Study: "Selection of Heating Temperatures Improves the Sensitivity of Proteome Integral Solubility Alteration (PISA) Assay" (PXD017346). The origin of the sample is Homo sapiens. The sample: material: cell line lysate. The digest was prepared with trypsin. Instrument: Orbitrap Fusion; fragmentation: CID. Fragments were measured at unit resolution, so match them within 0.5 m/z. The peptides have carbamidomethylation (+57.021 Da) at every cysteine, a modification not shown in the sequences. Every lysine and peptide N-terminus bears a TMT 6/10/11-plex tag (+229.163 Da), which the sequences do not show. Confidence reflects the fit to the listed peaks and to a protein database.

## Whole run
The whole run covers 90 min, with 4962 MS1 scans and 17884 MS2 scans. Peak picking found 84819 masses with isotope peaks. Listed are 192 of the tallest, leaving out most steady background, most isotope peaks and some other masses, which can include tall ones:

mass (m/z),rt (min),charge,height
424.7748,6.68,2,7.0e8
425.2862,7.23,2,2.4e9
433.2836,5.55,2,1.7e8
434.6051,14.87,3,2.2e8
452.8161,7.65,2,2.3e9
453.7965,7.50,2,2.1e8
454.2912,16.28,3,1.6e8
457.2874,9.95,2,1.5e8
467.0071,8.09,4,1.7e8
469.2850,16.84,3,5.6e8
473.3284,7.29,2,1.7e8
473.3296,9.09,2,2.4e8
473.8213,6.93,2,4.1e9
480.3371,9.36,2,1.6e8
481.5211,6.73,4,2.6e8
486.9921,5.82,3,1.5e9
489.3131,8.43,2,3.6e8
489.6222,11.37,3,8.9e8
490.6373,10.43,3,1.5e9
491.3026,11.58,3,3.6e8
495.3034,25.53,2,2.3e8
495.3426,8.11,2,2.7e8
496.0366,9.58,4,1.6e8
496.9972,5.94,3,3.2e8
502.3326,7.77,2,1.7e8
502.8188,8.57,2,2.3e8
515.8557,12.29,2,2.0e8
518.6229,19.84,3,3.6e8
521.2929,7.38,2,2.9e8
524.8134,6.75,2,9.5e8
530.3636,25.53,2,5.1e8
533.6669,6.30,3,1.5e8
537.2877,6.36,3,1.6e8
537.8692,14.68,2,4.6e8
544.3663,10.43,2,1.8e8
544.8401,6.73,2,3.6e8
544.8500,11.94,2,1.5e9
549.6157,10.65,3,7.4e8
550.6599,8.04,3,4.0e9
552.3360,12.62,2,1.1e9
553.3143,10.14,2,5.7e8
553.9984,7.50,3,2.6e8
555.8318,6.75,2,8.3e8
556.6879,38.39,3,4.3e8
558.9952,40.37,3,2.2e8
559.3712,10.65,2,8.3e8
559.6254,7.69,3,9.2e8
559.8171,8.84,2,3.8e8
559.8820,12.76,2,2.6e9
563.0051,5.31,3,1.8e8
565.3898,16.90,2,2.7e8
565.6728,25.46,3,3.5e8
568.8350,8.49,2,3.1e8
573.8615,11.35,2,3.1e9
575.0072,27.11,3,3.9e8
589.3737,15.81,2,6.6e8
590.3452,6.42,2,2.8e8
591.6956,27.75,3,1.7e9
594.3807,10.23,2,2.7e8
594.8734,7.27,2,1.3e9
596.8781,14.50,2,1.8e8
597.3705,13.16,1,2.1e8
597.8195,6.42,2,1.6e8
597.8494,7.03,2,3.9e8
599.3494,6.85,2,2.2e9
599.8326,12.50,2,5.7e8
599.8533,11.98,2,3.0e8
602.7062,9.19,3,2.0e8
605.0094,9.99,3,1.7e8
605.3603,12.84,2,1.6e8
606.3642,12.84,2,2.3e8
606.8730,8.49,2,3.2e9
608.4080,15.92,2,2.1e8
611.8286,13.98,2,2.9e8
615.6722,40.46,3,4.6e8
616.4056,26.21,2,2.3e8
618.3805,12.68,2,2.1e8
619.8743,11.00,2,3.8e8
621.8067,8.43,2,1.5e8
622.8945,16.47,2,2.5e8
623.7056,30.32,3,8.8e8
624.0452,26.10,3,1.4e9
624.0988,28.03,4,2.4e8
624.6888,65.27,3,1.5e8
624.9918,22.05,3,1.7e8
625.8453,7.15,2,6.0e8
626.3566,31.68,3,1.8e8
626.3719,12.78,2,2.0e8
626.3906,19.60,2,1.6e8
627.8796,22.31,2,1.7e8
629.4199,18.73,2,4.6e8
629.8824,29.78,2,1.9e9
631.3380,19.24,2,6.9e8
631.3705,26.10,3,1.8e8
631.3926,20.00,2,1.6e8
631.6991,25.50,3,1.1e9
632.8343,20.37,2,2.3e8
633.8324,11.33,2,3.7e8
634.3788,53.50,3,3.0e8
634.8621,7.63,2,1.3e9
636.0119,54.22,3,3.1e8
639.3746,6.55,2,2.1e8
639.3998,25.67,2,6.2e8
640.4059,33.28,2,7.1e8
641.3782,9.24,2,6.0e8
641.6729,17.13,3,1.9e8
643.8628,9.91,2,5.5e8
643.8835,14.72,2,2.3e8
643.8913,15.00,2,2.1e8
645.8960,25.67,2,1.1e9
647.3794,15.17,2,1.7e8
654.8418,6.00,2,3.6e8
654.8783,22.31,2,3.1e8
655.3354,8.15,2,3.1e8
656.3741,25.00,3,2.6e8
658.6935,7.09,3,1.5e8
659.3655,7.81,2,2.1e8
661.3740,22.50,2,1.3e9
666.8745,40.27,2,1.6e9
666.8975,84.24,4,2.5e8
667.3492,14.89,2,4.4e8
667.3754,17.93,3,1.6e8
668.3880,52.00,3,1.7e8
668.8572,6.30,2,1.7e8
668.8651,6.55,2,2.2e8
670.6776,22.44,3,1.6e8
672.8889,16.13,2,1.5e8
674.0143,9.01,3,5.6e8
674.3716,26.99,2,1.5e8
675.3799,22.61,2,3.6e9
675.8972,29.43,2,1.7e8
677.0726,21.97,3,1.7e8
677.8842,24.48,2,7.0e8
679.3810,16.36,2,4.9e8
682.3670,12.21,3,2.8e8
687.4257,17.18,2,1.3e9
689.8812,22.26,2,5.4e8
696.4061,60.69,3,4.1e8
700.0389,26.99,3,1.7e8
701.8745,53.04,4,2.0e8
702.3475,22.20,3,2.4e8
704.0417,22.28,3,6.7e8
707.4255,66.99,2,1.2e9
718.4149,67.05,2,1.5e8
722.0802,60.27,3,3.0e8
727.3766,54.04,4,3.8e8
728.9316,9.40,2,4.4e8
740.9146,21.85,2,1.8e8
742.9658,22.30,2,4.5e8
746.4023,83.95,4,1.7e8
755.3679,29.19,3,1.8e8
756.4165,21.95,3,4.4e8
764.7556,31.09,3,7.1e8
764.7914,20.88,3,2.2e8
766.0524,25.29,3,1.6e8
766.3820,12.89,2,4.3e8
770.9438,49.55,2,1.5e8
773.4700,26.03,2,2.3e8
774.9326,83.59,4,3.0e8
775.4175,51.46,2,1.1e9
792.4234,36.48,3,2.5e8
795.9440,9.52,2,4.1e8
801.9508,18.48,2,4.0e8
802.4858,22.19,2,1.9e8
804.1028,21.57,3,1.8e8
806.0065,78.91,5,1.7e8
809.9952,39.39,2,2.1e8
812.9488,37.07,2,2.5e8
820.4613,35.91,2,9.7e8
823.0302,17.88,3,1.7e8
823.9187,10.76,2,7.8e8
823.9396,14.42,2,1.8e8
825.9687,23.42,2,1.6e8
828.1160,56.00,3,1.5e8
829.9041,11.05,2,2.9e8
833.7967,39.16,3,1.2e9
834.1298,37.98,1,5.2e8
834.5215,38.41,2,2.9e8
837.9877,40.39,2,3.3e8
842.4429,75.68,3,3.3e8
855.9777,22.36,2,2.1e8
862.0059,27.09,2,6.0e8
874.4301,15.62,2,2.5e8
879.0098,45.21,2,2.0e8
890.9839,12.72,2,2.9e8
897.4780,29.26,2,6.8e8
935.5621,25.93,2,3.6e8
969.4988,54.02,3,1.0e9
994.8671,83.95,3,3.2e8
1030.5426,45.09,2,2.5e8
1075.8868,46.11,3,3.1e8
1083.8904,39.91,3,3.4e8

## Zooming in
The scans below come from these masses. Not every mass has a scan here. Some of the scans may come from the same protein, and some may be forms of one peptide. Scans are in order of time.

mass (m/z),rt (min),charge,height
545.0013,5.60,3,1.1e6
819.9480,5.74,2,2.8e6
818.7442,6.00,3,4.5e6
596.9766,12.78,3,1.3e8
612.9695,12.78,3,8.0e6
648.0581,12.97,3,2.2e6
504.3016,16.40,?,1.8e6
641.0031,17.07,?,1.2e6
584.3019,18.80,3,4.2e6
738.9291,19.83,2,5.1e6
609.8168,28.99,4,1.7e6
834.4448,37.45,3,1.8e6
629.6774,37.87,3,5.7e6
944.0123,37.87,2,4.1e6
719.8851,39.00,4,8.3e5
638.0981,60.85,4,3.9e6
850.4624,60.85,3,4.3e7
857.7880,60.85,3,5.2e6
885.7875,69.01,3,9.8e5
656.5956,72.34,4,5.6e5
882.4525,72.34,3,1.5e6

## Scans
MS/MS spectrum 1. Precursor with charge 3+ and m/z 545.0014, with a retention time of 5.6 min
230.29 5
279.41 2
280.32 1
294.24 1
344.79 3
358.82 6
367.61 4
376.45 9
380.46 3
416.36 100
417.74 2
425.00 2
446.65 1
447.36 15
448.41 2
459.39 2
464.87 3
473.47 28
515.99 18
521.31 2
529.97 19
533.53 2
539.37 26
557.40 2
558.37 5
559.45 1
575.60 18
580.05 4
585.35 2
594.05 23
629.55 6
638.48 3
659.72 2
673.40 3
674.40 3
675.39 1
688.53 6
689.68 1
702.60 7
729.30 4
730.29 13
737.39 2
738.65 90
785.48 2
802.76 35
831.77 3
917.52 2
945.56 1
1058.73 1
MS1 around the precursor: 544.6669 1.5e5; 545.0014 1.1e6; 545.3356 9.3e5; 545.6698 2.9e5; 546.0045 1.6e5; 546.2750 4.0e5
Assigned peaks:
344.79,y4++
358.82,b2++
376.45,y1
416.36,b3++
447.36,y2
448.41,y2 isotope
459.39,y6++
473.47,b4++
529.97,b5++
539.37,p-H2O+++
575.60,y3
594.05,b6++
629.55,b7++
802.76,y5
831.77,b3
Best hit: KEDNIQAK, probability 0.99

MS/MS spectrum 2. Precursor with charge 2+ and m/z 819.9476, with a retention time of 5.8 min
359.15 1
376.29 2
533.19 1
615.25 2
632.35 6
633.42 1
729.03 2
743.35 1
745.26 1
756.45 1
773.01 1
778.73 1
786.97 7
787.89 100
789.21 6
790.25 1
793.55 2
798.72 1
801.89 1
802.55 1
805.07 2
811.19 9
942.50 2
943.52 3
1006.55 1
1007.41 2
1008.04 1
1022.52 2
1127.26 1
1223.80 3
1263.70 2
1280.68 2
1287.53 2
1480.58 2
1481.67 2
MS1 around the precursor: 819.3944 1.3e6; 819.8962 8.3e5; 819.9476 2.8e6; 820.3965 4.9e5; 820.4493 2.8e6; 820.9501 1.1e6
Assigned peaks:
376.29,y1
615.25,y3-NH3
632.35,y3
633.42,y3 isotope
811.19,p-H2O++
1007.41,b8
1022.52,y7
1223.80,y9
Best hit: SVNSSTMAQQK, probability 0.85 / something else, probability 0.15

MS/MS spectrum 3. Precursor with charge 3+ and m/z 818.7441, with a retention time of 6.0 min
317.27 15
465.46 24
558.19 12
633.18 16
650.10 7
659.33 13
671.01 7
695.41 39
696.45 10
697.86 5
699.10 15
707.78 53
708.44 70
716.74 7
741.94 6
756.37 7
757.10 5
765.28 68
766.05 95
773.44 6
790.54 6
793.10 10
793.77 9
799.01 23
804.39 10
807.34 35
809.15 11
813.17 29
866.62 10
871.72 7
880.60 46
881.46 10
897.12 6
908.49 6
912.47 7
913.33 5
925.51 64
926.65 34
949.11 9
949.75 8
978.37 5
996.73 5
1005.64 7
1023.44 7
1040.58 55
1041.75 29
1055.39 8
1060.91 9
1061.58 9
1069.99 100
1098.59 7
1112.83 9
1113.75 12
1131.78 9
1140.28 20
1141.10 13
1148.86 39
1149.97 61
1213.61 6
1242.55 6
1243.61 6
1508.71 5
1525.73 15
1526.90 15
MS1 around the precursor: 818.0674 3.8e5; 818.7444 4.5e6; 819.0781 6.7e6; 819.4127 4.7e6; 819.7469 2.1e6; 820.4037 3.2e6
Assigned peaks:
317.27,b1
465.46,b7++
558.19,b4 or y5
633.18,y17+++ or b16+++
695.41,y6
696.45,y6 isotope
699.10,b12-H2O++
707.78,b12++
765.28,b13++
773.44,b6
880.60,b15++
908.49,y8-NH3
912.47,b7-NH3
913.33,b7-NH3 isotope
925.51,y8
926.65,y8 isotope
949.11,y17++ or b16++
996.73,b17-H2O++
1005.64,b17++
1023.44,y9-NH3
1040.58,y9
1041.75,y9 isotope
1069.99,y20++
1113.75,b9
1131.78,b20-H2O++
1242.55,y11
1243.61,y11 isotope
1508.71,y14-NH3
1525.73,y14
1526.90,y14 isotope
Best hit: SPSGSQRPSVSDDTEHLVNGR, probability 0.99

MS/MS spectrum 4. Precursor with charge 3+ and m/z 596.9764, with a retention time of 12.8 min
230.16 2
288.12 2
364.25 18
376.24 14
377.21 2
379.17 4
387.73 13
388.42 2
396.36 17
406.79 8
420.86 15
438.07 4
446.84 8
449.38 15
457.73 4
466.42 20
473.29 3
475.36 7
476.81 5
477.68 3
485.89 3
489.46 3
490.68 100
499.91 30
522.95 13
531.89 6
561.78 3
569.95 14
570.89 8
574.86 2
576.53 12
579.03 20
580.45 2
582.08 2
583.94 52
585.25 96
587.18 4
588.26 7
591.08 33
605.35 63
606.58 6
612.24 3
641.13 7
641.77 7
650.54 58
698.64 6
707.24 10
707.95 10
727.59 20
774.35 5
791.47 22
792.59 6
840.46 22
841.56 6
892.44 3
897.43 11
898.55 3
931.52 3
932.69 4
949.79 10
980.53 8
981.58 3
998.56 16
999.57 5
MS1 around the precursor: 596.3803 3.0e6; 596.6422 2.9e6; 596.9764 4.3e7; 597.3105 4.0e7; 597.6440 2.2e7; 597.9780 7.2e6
Assigned peaks:
364.25,b4++
376.24,y1
377.21,y1 isotope
396.36,y4++
420.86,b5++
446.84,y5++
449.38,b6++
466.42,y6-H2O++
473.29,y2-NH3
475.36,y6++
490.68,y2 or b7-H2O++
499.91,b7++
522.95,y7-H2O++
531.89,y7++
583.94,b8-H2O++
591.08,p-H2O+++
605.35,y3
612.24,b3
650.54,b9++
707.24,b10++
727.59,b4
791.47,y4
792.59,y4 isotope
840.46,b5
841.56,b5 isotope
892.44,y5
897.43,b6
898.55,b6 isotope
980.53,b7-H2O
981.58,b7-H2O isotope
998.56,b7
999.57,b7 isotope
Best hit: HNMDIGTWDNK, probability 0.99

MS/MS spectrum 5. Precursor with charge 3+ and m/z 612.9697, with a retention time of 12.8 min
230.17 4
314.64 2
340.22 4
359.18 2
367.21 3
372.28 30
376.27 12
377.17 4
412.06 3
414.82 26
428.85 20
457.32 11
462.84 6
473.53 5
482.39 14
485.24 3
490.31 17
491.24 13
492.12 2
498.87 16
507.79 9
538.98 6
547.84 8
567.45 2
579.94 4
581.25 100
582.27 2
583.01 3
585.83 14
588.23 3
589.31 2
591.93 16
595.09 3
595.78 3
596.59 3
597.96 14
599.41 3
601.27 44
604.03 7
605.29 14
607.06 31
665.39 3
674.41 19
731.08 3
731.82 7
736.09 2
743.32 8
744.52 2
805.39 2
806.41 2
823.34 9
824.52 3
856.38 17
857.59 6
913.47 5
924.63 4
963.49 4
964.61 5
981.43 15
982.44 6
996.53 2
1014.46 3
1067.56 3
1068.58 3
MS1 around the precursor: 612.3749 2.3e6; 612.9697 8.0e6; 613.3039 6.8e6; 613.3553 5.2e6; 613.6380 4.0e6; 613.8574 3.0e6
Compared with scan 4, this peptide measures about 47.98 Da heavier. Recurring here: that scan's y1 and y3. Moved by the same mass, divided by the ion's charge: that scan's b9++ to 674.41.
Assigned peaks:
314.64,b3++
359.18,y1-NH3
367.21,b1
372.28,b4++
376.27,y1
377.17,y1 isotope
428.85,b5++
457.32,b6++
462.84,y5++
482.39,y6-H2O++
490.31,y2
498.87,b7-H2O++
507.79,b7++
547.84,y7++
605.29,y3
607.06,p-H2O+++
674.41,b9++
743.32,b4
805.39,y4-H2O
823.34,y4
824.52,y4 isotope
856.38,b5
913.47,b6
981.43,y6
982.44,y6 isotope
996.53,b7-H2O
1014.46,b7
Best hit: HNM[+15.9949]DIGTW[+31.9898]DNK, probability 0.90

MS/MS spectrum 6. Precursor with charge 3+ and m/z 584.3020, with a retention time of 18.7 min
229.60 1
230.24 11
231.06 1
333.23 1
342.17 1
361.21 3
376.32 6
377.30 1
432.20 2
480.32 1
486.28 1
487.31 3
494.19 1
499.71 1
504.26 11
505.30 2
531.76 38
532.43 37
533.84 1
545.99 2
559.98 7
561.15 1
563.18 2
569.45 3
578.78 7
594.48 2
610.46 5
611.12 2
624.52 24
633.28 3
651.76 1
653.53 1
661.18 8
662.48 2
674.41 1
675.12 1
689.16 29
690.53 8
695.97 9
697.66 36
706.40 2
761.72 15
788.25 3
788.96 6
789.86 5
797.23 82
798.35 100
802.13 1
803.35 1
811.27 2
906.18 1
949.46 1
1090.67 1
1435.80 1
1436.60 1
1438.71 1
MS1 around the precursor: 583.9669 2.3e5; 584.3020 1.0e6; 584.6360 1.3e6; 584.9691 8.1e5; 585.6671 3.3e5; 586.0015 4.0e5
Assigned peaks:
361.21,b1
376.32,y1
377.30,y1 isotope
487.31,y2-NH3
504.26,y2
505.30,y2 isotope
531.76,y6++
624.52,b8++
661.18,a4
689.16,b4
695.97,y9++
Best hit: MAQELYMEQK + a sodium ion in place of a proton (+21.982 Da) (site open), probability 0.90

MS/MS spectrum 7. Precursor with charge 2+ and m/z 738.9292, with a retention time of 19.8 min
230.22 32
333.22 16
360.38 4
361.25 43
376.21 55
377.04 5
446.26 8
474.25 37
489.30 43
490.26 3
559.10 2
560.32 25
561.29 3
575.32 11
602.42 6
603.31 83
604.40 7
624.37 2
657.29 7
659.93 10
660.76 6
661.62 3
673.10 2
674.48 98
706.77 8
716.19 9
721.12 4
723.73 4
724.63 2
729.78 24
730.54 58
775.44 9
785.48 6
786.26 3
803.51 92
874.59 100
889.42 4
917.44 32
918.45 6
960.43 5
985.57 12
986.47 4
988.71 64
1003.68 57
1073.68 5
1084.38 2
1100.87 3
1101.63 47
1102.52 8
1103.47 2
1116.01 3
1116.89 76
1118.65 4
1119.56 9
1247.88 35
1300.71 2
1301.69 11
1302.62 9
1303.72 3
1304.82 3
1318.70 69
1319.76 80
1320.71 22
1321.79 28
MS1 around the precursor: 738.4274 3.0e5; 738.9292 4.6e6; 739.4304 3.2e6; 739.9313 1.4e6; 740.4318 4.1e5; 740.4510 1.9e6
Assigned peaks:
333.22,a1
361.25,b1
376.21,y1
377.04,y1 isotope
446.26,a2
474.25,b2
489.30,y2
490.26,y2 isotope
559.10,y8++
560.32,y3
561.29,y3 isotope
575.32,a3
603.31,b3
604.40,b3 isotope
674.48,y4
729.78,p-H2O++
775.44,a5
803.51,y5
874.59,y6
889.42,a6
917.44,b6
918.45,b6 isotope
985.57,y7-H2O
988.71,b7
1003.68,y7
1073.68,a8
1101.63,b8
1102.52,b8 isotope
1116.89,y8
Best hit: MLEAENALK, probability 0.99

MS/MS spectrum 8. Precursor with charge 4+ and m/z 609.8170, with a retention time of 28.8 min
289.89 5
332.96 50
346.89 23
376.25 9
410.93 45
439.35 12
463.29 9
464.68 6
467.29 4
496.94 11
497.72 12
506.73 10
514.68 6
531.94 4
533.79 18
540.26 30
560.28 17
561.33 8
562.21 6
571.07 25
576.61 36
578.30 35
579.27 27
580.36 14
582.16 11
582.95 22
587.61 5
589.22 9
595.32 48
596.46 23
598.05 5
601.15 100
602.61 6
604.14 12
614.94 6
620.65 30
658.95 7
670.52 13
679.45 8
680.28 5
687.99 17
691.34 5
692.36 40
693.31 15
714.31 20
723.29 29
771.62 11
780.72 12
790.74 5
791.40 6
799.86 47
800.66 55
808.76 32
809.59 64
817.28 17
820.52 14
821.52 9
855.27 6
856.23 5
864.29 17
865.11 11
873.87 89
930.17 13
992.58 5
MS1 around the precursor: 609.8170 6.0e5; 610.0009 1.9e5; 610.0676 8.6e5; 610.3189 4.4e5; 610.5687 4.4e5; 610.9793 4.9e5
Assigned peaks:
376.25,y1
463.29,y2
506.73,y7++
560.28,y3-H2O
578.30,y3
614.94,y9++
679.45,y10++
691.34,y4
692.36,b3
693.31,b3 isotope
723.29,y11++
780.72,y12++
808.76,y13++
817.28,b12++
820.52,b4
821.52,b4 isotope
873.87,b13++
930.17,b14++
992.58,b6
Best hit: YWIQGDSESEAHLLDSK, probability 0.99

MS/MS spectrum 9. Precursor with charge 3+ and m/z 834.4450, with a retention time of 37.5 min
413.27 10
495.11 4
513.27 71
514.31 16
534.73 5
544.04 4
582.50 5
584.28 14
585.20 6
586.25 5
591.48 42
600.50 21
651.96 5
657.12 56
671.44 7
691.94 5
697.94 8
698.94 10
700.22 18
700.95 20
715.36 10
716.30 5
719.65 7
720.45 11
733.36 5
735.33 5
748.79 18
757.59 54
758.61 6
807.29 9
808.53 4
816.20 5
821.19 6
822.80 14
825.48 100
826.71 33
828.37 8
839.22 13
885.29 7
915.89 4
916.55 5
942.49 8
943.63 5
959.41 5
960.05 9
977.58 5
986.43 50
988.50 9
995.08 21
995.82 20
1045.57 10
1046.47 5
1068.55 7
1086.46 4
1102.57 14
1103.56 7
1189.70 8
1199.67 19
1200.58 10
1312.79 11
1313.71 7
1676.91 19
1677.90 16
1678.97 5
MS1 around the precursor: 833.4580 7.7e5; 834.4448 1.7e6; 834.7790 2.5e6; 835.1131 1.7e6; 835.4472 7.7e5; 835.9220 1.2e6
Assigned peaks:
413.27,y8++
513.27,y4
514.31,y4 isotope
584.28,y5
585.20,y5 isotope
600.50,b9++
651.96,y13++
657.12,b10++
671.44,y6
700.22,b11++ or y14-NH3++
715.36,b4
716.30,b4 isotope
757.59,b13++
825.48,y8
839.22,b14++
915.89,b16++
942.49,b6
943.63,b6 isotope
959.41,b17++
988.50,y9
995.08,b18++
1045.57,y10
1046.47,y10 isotope
1068.55,b8-H2O
1086.46,b8
1102.57,y11
1103.56,y11 isotope
1189.70,y12
1199.67,b9
1200.58,b9 isotope
1312.79,b10
1313.71,b10 isotope
1676.91,b14
1677.90,b14 isotope
Best hit: ENLELNGSILSGGYPGSAPLQR, probability 0.99

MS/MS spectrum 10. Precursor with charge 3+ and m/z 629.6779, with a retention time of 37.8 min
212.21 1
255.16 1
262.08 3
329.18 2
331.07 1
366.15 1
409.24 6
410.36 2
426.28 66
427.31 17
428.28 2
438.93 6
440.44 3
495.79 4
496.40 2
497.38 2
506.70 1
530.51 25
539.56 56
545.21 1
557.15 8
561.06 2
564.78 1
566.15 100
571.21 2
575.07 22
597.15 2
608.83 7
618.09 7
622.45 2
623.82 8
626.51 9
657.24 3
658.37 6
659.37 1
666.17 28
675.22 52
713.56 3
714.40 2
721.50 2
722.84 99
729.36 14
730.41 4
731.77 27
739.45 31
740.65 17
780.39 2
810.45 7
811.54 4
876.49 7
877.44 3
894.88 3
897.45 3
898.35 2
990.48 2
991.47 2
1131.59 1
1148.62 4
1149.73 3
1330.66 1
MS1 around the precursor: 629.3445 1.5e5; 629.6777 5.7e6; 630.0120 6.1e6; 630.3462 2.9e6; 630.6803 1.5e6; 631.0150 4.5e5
Assigned peaks:
329.18,y3
409.24,y4-NH3
410.36,y4-NH3 isotope
426.28,y4
427.31,y4 isotope
440.44,y9-H2O++
495.79,b7++
497.38,y10-H2O++
530.51,b8-H2O++
539.56,b8++
566.15,b9-H2O++
575.07,b9++
623.82,p-H2O+++
626.51,y6
658.37,b4
659.37,b4 isotope
666.17,b11-H2O++
675.22,b11++
722.84,b12-H2O++ or b12-NH3++
729.36,b5
730.41,b5 isotope
731.77,b12++
739.45,y7
740.65,y7 isotope
810.45,y8
811.54,y8 isotope
876.49,b6
877.44,b6 isotope
897.45,y9
898.35,y9 isotope
990.48,b7
1148.62,b9
1149.73,b9 isotope
Best hit: EDALAFNSAISLPGPR, probability 0.99

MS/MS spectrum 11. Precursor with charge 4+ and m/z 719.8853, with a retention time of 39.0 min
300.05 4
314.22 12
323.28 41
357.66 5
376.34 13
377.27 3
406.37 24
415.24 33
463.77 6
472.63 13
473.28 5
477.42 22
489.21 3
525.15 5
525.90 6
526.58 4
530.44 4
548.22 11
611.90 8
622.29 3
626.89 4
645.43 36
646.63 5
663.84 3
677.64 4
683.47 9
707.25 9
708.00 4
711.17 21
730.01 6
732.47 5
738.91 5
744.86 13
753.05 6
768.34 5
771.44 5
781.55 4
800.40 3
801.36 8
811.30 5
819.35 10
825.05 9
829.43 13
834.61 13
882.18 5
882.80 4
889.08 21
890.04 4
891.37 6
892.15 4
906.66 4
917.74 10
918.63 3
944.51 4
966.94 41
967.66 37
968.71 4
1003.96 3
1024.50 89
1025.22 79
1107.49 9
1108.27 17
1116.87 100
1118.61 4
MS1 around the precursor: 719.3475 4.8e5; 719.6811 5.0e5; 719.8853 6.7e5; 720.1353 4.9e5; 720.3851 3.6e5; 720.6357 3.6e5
Assigned peaks:
323.28,y4++
376.34,y1
377.27,y1 isotope
415.24,y6++
477.42,y2
530.44,y3-H2O
548.22,y3
626.89,b9++
645.43,y4
646.63,y4 isotope
732.47,y5
825.05,b12++
829.43,y6
889.08,b13++
917.74,b14++
944.51,y7
966.94,b15++
1024.50,b16++
1107.49,b18-H2O++
1116.87,b18++
Best hit: ASLEEIENHPWLQGVDPSPATK, probability 0.99

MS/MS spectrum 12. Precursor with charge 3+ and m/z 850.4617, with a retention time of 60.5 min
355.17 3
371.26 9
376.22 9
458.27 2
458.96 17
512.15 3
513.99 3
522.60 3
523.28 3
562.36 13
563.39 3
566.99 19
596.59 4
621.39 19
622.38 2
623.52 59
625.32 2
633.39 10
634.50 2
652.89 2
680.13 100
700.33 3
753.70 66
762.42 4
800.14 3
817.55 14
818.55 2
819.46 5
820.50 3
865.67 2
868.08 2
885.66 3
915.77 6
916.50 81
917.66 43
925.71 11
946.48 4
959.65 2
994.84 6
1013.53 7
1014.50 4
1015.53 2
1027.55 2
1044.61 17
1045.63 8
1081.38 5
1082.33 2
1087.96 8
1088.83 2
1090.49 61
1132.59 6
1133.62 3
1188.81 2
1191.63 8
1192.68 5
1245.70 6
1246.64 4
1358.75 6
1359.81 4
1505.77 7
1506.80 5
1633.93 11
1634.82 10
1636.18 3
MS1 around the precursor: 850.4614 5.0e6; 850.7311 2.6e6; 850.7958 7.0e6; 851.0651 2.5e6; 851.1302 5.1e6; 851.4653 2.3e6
Assigned peaks:
376.22,y1
458.96,y6++
562.36,y2
563.39,y2 isotope
566.99,b8++
621.39,b3
622.38,b3 isotope
623.52,b9++
633.39,y3
634.50,y3 isotope
680.13,b10++
753.70,b11++
762.42,y4
817.55,b5 or b12++
819.46,y5
820.50,y5 isotope
885.66,b14-H2O++
916.50,y6
917.66,y6 isotope
946.48,b6
1027.55,y7-NH3
1044.61,y7
1045.63,y7 isotope
1132.59,b8
1133.62,b8 isotope
1191.63,y8
1192.68,y8 isotope
1245.70,b9
1246.64,b9 isotope
1358.75,b10
1359.81,b10 isotope
1505.77,b11
1506.80,b11 isotope
1633.93,b12
1634.82,b12 isotope
Best hit: DYIPVEGELLFQPGEAWK, probability 0.99

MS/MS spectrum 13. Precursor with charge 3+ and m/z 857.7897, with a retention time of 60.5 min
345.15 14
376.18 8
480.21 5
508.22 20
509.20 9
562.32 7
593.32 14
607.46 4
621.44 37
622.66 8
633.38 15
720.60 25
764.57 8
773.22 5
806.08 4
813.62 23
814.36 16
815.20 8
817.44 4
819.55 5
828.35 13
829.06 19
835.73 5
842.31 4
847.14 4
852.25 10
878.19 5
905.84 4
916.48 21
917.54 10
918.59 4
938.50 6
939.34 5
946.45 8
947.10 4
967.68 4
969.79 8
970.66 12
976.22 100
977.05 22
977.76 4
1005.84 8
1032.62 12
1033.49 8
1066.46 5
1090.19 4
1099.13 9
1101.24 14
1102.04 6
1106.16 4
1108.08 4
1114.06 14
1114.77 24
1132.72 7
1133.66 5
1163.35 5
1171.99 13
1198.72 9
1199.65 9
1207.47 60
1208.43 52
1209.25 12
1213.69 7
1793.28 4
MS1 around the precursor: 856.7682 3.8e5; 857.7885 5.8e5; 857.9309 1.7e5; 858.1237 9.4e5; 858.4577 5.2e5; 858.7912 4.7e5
Against scan 12, this peptide measures about 21.98 Da heavier. Recurring here: that scan's b3, b6, b8, y1, y2 and y3. Shifted by that mass: that scan's y6 to 938.50, y7 to 1066.46, y8 to 1213.69.
Assigned peaks:
345.15,b1
376.18,y1
480.21,a2
508.22,b2
562.32,y2
593.32,a3
607.46,y8++
621.44,b3
633.38,y3
720.60,y10++
813.62,y12++
878.19,y13++
938.50,y6
946.45,b6
969.79,b15++
976.22,y15++
1005.84,b16++
1032.62,y16++
1066.46,y7
1114.06,y17++
1132.72,b8
1133.66,b8 isotope
1213.69,y8
Best hit: DYIPVEGELLFQPGEAWK and a sodium ion in place of a proton (+21.982 Da), position not fixed by the fragments, probability 0.90

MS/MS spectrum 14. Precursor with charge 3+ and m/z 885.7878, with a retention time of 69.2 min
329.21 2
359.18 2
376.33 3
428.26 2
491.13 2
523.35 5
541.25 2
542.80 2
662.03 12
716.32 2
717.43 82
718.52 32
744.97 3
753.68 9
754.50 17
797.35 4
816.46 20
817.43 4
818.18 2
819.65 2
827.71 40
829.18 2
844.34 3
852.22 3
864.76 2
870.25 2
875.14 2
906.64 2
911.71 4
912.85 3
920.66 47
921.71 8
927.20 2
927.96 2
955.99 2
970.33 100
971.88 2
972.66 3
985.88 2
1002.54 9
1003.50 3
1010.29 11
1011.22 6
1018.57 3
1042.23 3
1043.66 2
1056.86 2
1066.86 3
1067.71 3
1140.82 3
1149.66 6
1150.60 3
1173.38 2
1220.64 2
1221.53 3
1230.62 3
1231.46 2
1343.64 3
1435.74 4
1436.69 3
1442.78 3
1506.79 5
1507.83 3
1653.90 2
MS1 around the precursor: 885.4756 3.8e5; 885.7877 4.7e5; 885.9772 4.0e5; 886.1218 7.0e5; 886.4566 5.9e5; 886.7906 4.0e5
Assigned peaks:
376.33,y1
662.03,b10++
717.43,y4
744.97,b12-H2O++
753.68,b12++
797.35,b4
816.46,y5
817.43,y5 isotope
827.71,b13++
920.66,b14++
970.33,b15++
1002.54,y6
1003.50,y6 isotope
1018.57,b16++
1149.66,y7
1150.60,y7 isotope
1220.64,y8
1435.74,b11
1436.69,b11 isotope
1506.79,b12
1507.83,b12 isotope
1653.90,b13
Best hit: DFSW[+31.9898]SPGGNIIAFWVPEDK, probability 0.35 / something else, probability 0.65

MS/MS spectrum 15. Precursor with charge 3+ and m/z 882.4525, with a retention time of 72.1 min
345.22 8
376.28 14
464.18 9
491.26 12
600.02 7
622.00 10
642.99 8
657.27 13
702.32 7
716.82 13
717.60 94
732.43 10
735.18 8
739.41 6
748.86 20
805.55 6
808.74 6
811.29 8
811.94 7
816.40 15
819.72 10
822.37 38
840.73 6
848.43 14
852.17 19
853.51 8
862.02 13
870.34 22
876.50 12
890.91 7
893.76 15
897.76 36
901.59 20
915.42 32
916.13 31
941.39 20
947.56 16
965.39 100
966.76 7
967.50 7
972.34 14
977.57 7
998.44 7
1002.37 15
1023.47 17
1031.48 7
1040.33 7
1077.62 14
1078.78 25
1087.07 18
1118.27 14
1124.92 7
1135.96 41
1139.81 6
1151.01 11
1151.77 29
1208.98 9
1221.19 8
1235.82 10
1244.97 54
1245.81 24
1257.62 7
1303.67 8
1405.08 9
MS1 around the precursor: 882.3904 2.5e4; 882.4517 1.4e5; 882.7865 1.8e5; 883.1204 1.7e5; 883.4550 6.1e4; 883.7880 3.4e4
Assigned peaks: nothing assigned
Best hit: unknown

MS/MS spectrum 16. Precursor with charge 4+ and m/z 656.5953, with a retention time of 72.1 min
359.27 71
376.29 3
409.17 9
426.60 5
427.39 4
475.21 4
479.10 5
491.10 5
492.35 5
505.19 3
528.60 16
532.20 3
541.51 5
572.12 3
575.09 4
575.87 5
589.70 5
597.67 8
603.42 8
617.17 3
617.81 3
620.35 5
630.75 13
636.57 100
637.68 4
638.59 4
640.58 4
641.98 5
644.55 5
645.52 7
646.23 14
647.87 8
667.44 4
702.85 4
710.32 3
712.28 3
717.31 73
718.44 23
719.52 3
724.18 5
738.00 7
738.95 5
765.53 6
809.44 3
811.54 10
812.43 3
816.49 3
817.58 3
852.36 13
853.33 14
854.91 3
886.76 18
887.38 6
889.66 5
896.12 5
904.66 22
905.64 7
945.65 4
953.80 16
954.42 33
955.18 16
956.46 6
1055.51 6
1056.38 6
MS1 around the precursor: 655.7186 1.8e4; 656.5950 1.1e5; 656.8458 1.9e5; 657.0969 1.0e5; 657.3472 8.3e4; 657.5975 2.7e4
Assigned peaks:
359.27,y4++ or y1-NH3
376.29,y1
409.17,y5++
492.35,b2
620.35,y3
646.23,b10++
667.44,y9++
717.31,y4
718.44,y4 isotope
809.44,y12++
811.54,b13++
816.49,y5
852.36,b5
886.76,y14++
904.66,b14++
954.42,b15++
Best hit: DFSWSPGGNIIAFWVPEDK, probability 0.99

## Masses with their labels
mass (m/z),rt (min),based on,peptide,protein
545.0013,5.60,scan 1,KEDNIQAK,LARP7
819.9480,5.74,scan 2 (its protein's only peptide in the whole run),SVNSSTMAQQK,a variant or close relative of SEPTIN7 (rests on one peptide)
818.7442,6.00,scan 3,SPSGSQRPSVSDDTEHLVNGR,a variant or close relative of ITGB4
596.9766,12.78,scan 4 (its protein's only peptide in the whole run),HNMDIGTWDNK,YTHDF2 (or a close relative) (rests on one peptide)
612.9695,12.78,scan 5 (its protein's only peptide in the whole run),HNM[+15.9949]DIGTW[+31.9898]DNK,YTHDF2 (or a close relative) (rests on one peptide)
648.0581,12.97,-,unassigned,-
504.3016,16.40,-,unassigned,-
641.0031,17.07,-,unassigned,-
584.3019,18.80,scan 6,MAQELYMEQK with a sodium ion in place of a proton (+21.982 Da) (unlocalised),EIF3B
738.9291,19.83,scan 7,MLEAENALK,ARHGAP29
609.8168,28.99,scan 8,YWIQGDSESEAHLLDSK,ITGB4
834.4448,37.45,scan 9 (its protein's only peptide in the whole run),ENLELNGSILSGGYPGSAPLQR,PRC1 (rests on one peptide)
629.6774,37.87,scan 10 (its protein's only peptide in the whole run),EDALAFNSAISLPGPR,CCNA2 (rests on one peptide)
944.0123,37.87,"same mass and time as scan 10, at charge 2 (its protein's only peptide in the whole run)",EDALAFNSAISLPGPR,CCNA2 (rests on one peptide)
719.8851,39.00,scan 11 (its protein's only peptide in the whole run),ASLEEIENHPWLQGVDPSPATK,SNRK (rests on one peptide)
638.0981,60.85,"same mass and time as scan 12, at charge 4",DYIPVEGELLFQPGEAWK,ITGB4
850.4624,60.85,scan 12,DYIPVEGELLFQPGEAWK,ITGB4
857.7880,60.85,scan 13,"DYIPVEGELLFQPGEAWK, carrying a sodium ion in place of a proton (+21.982 Da) at an undetermined site",ITGB4
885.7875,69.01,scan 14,DFSW[+31.9898]SPGGNIIAFWVPEDK (only a guess),"EIF3B, if the peptide is right"
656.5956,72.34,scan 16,DFSWSPGGNIIAFWVPEDK,EIF3B
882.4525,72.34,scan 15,unassigned,-

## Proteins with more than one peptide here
- Scans 3, 8, 12 and 13: 3 peptides of Integrin beta-4 (ITGB4, P16144) or of its close relatives.
- Scans 6 and 16: 2 peptides of Eukaryotic translation initiation factor 3 subunit B (EIF3B, P55884). These scans cover residues 469-487 and 763-772 of its 814 residues. Scan 14 may belong here too.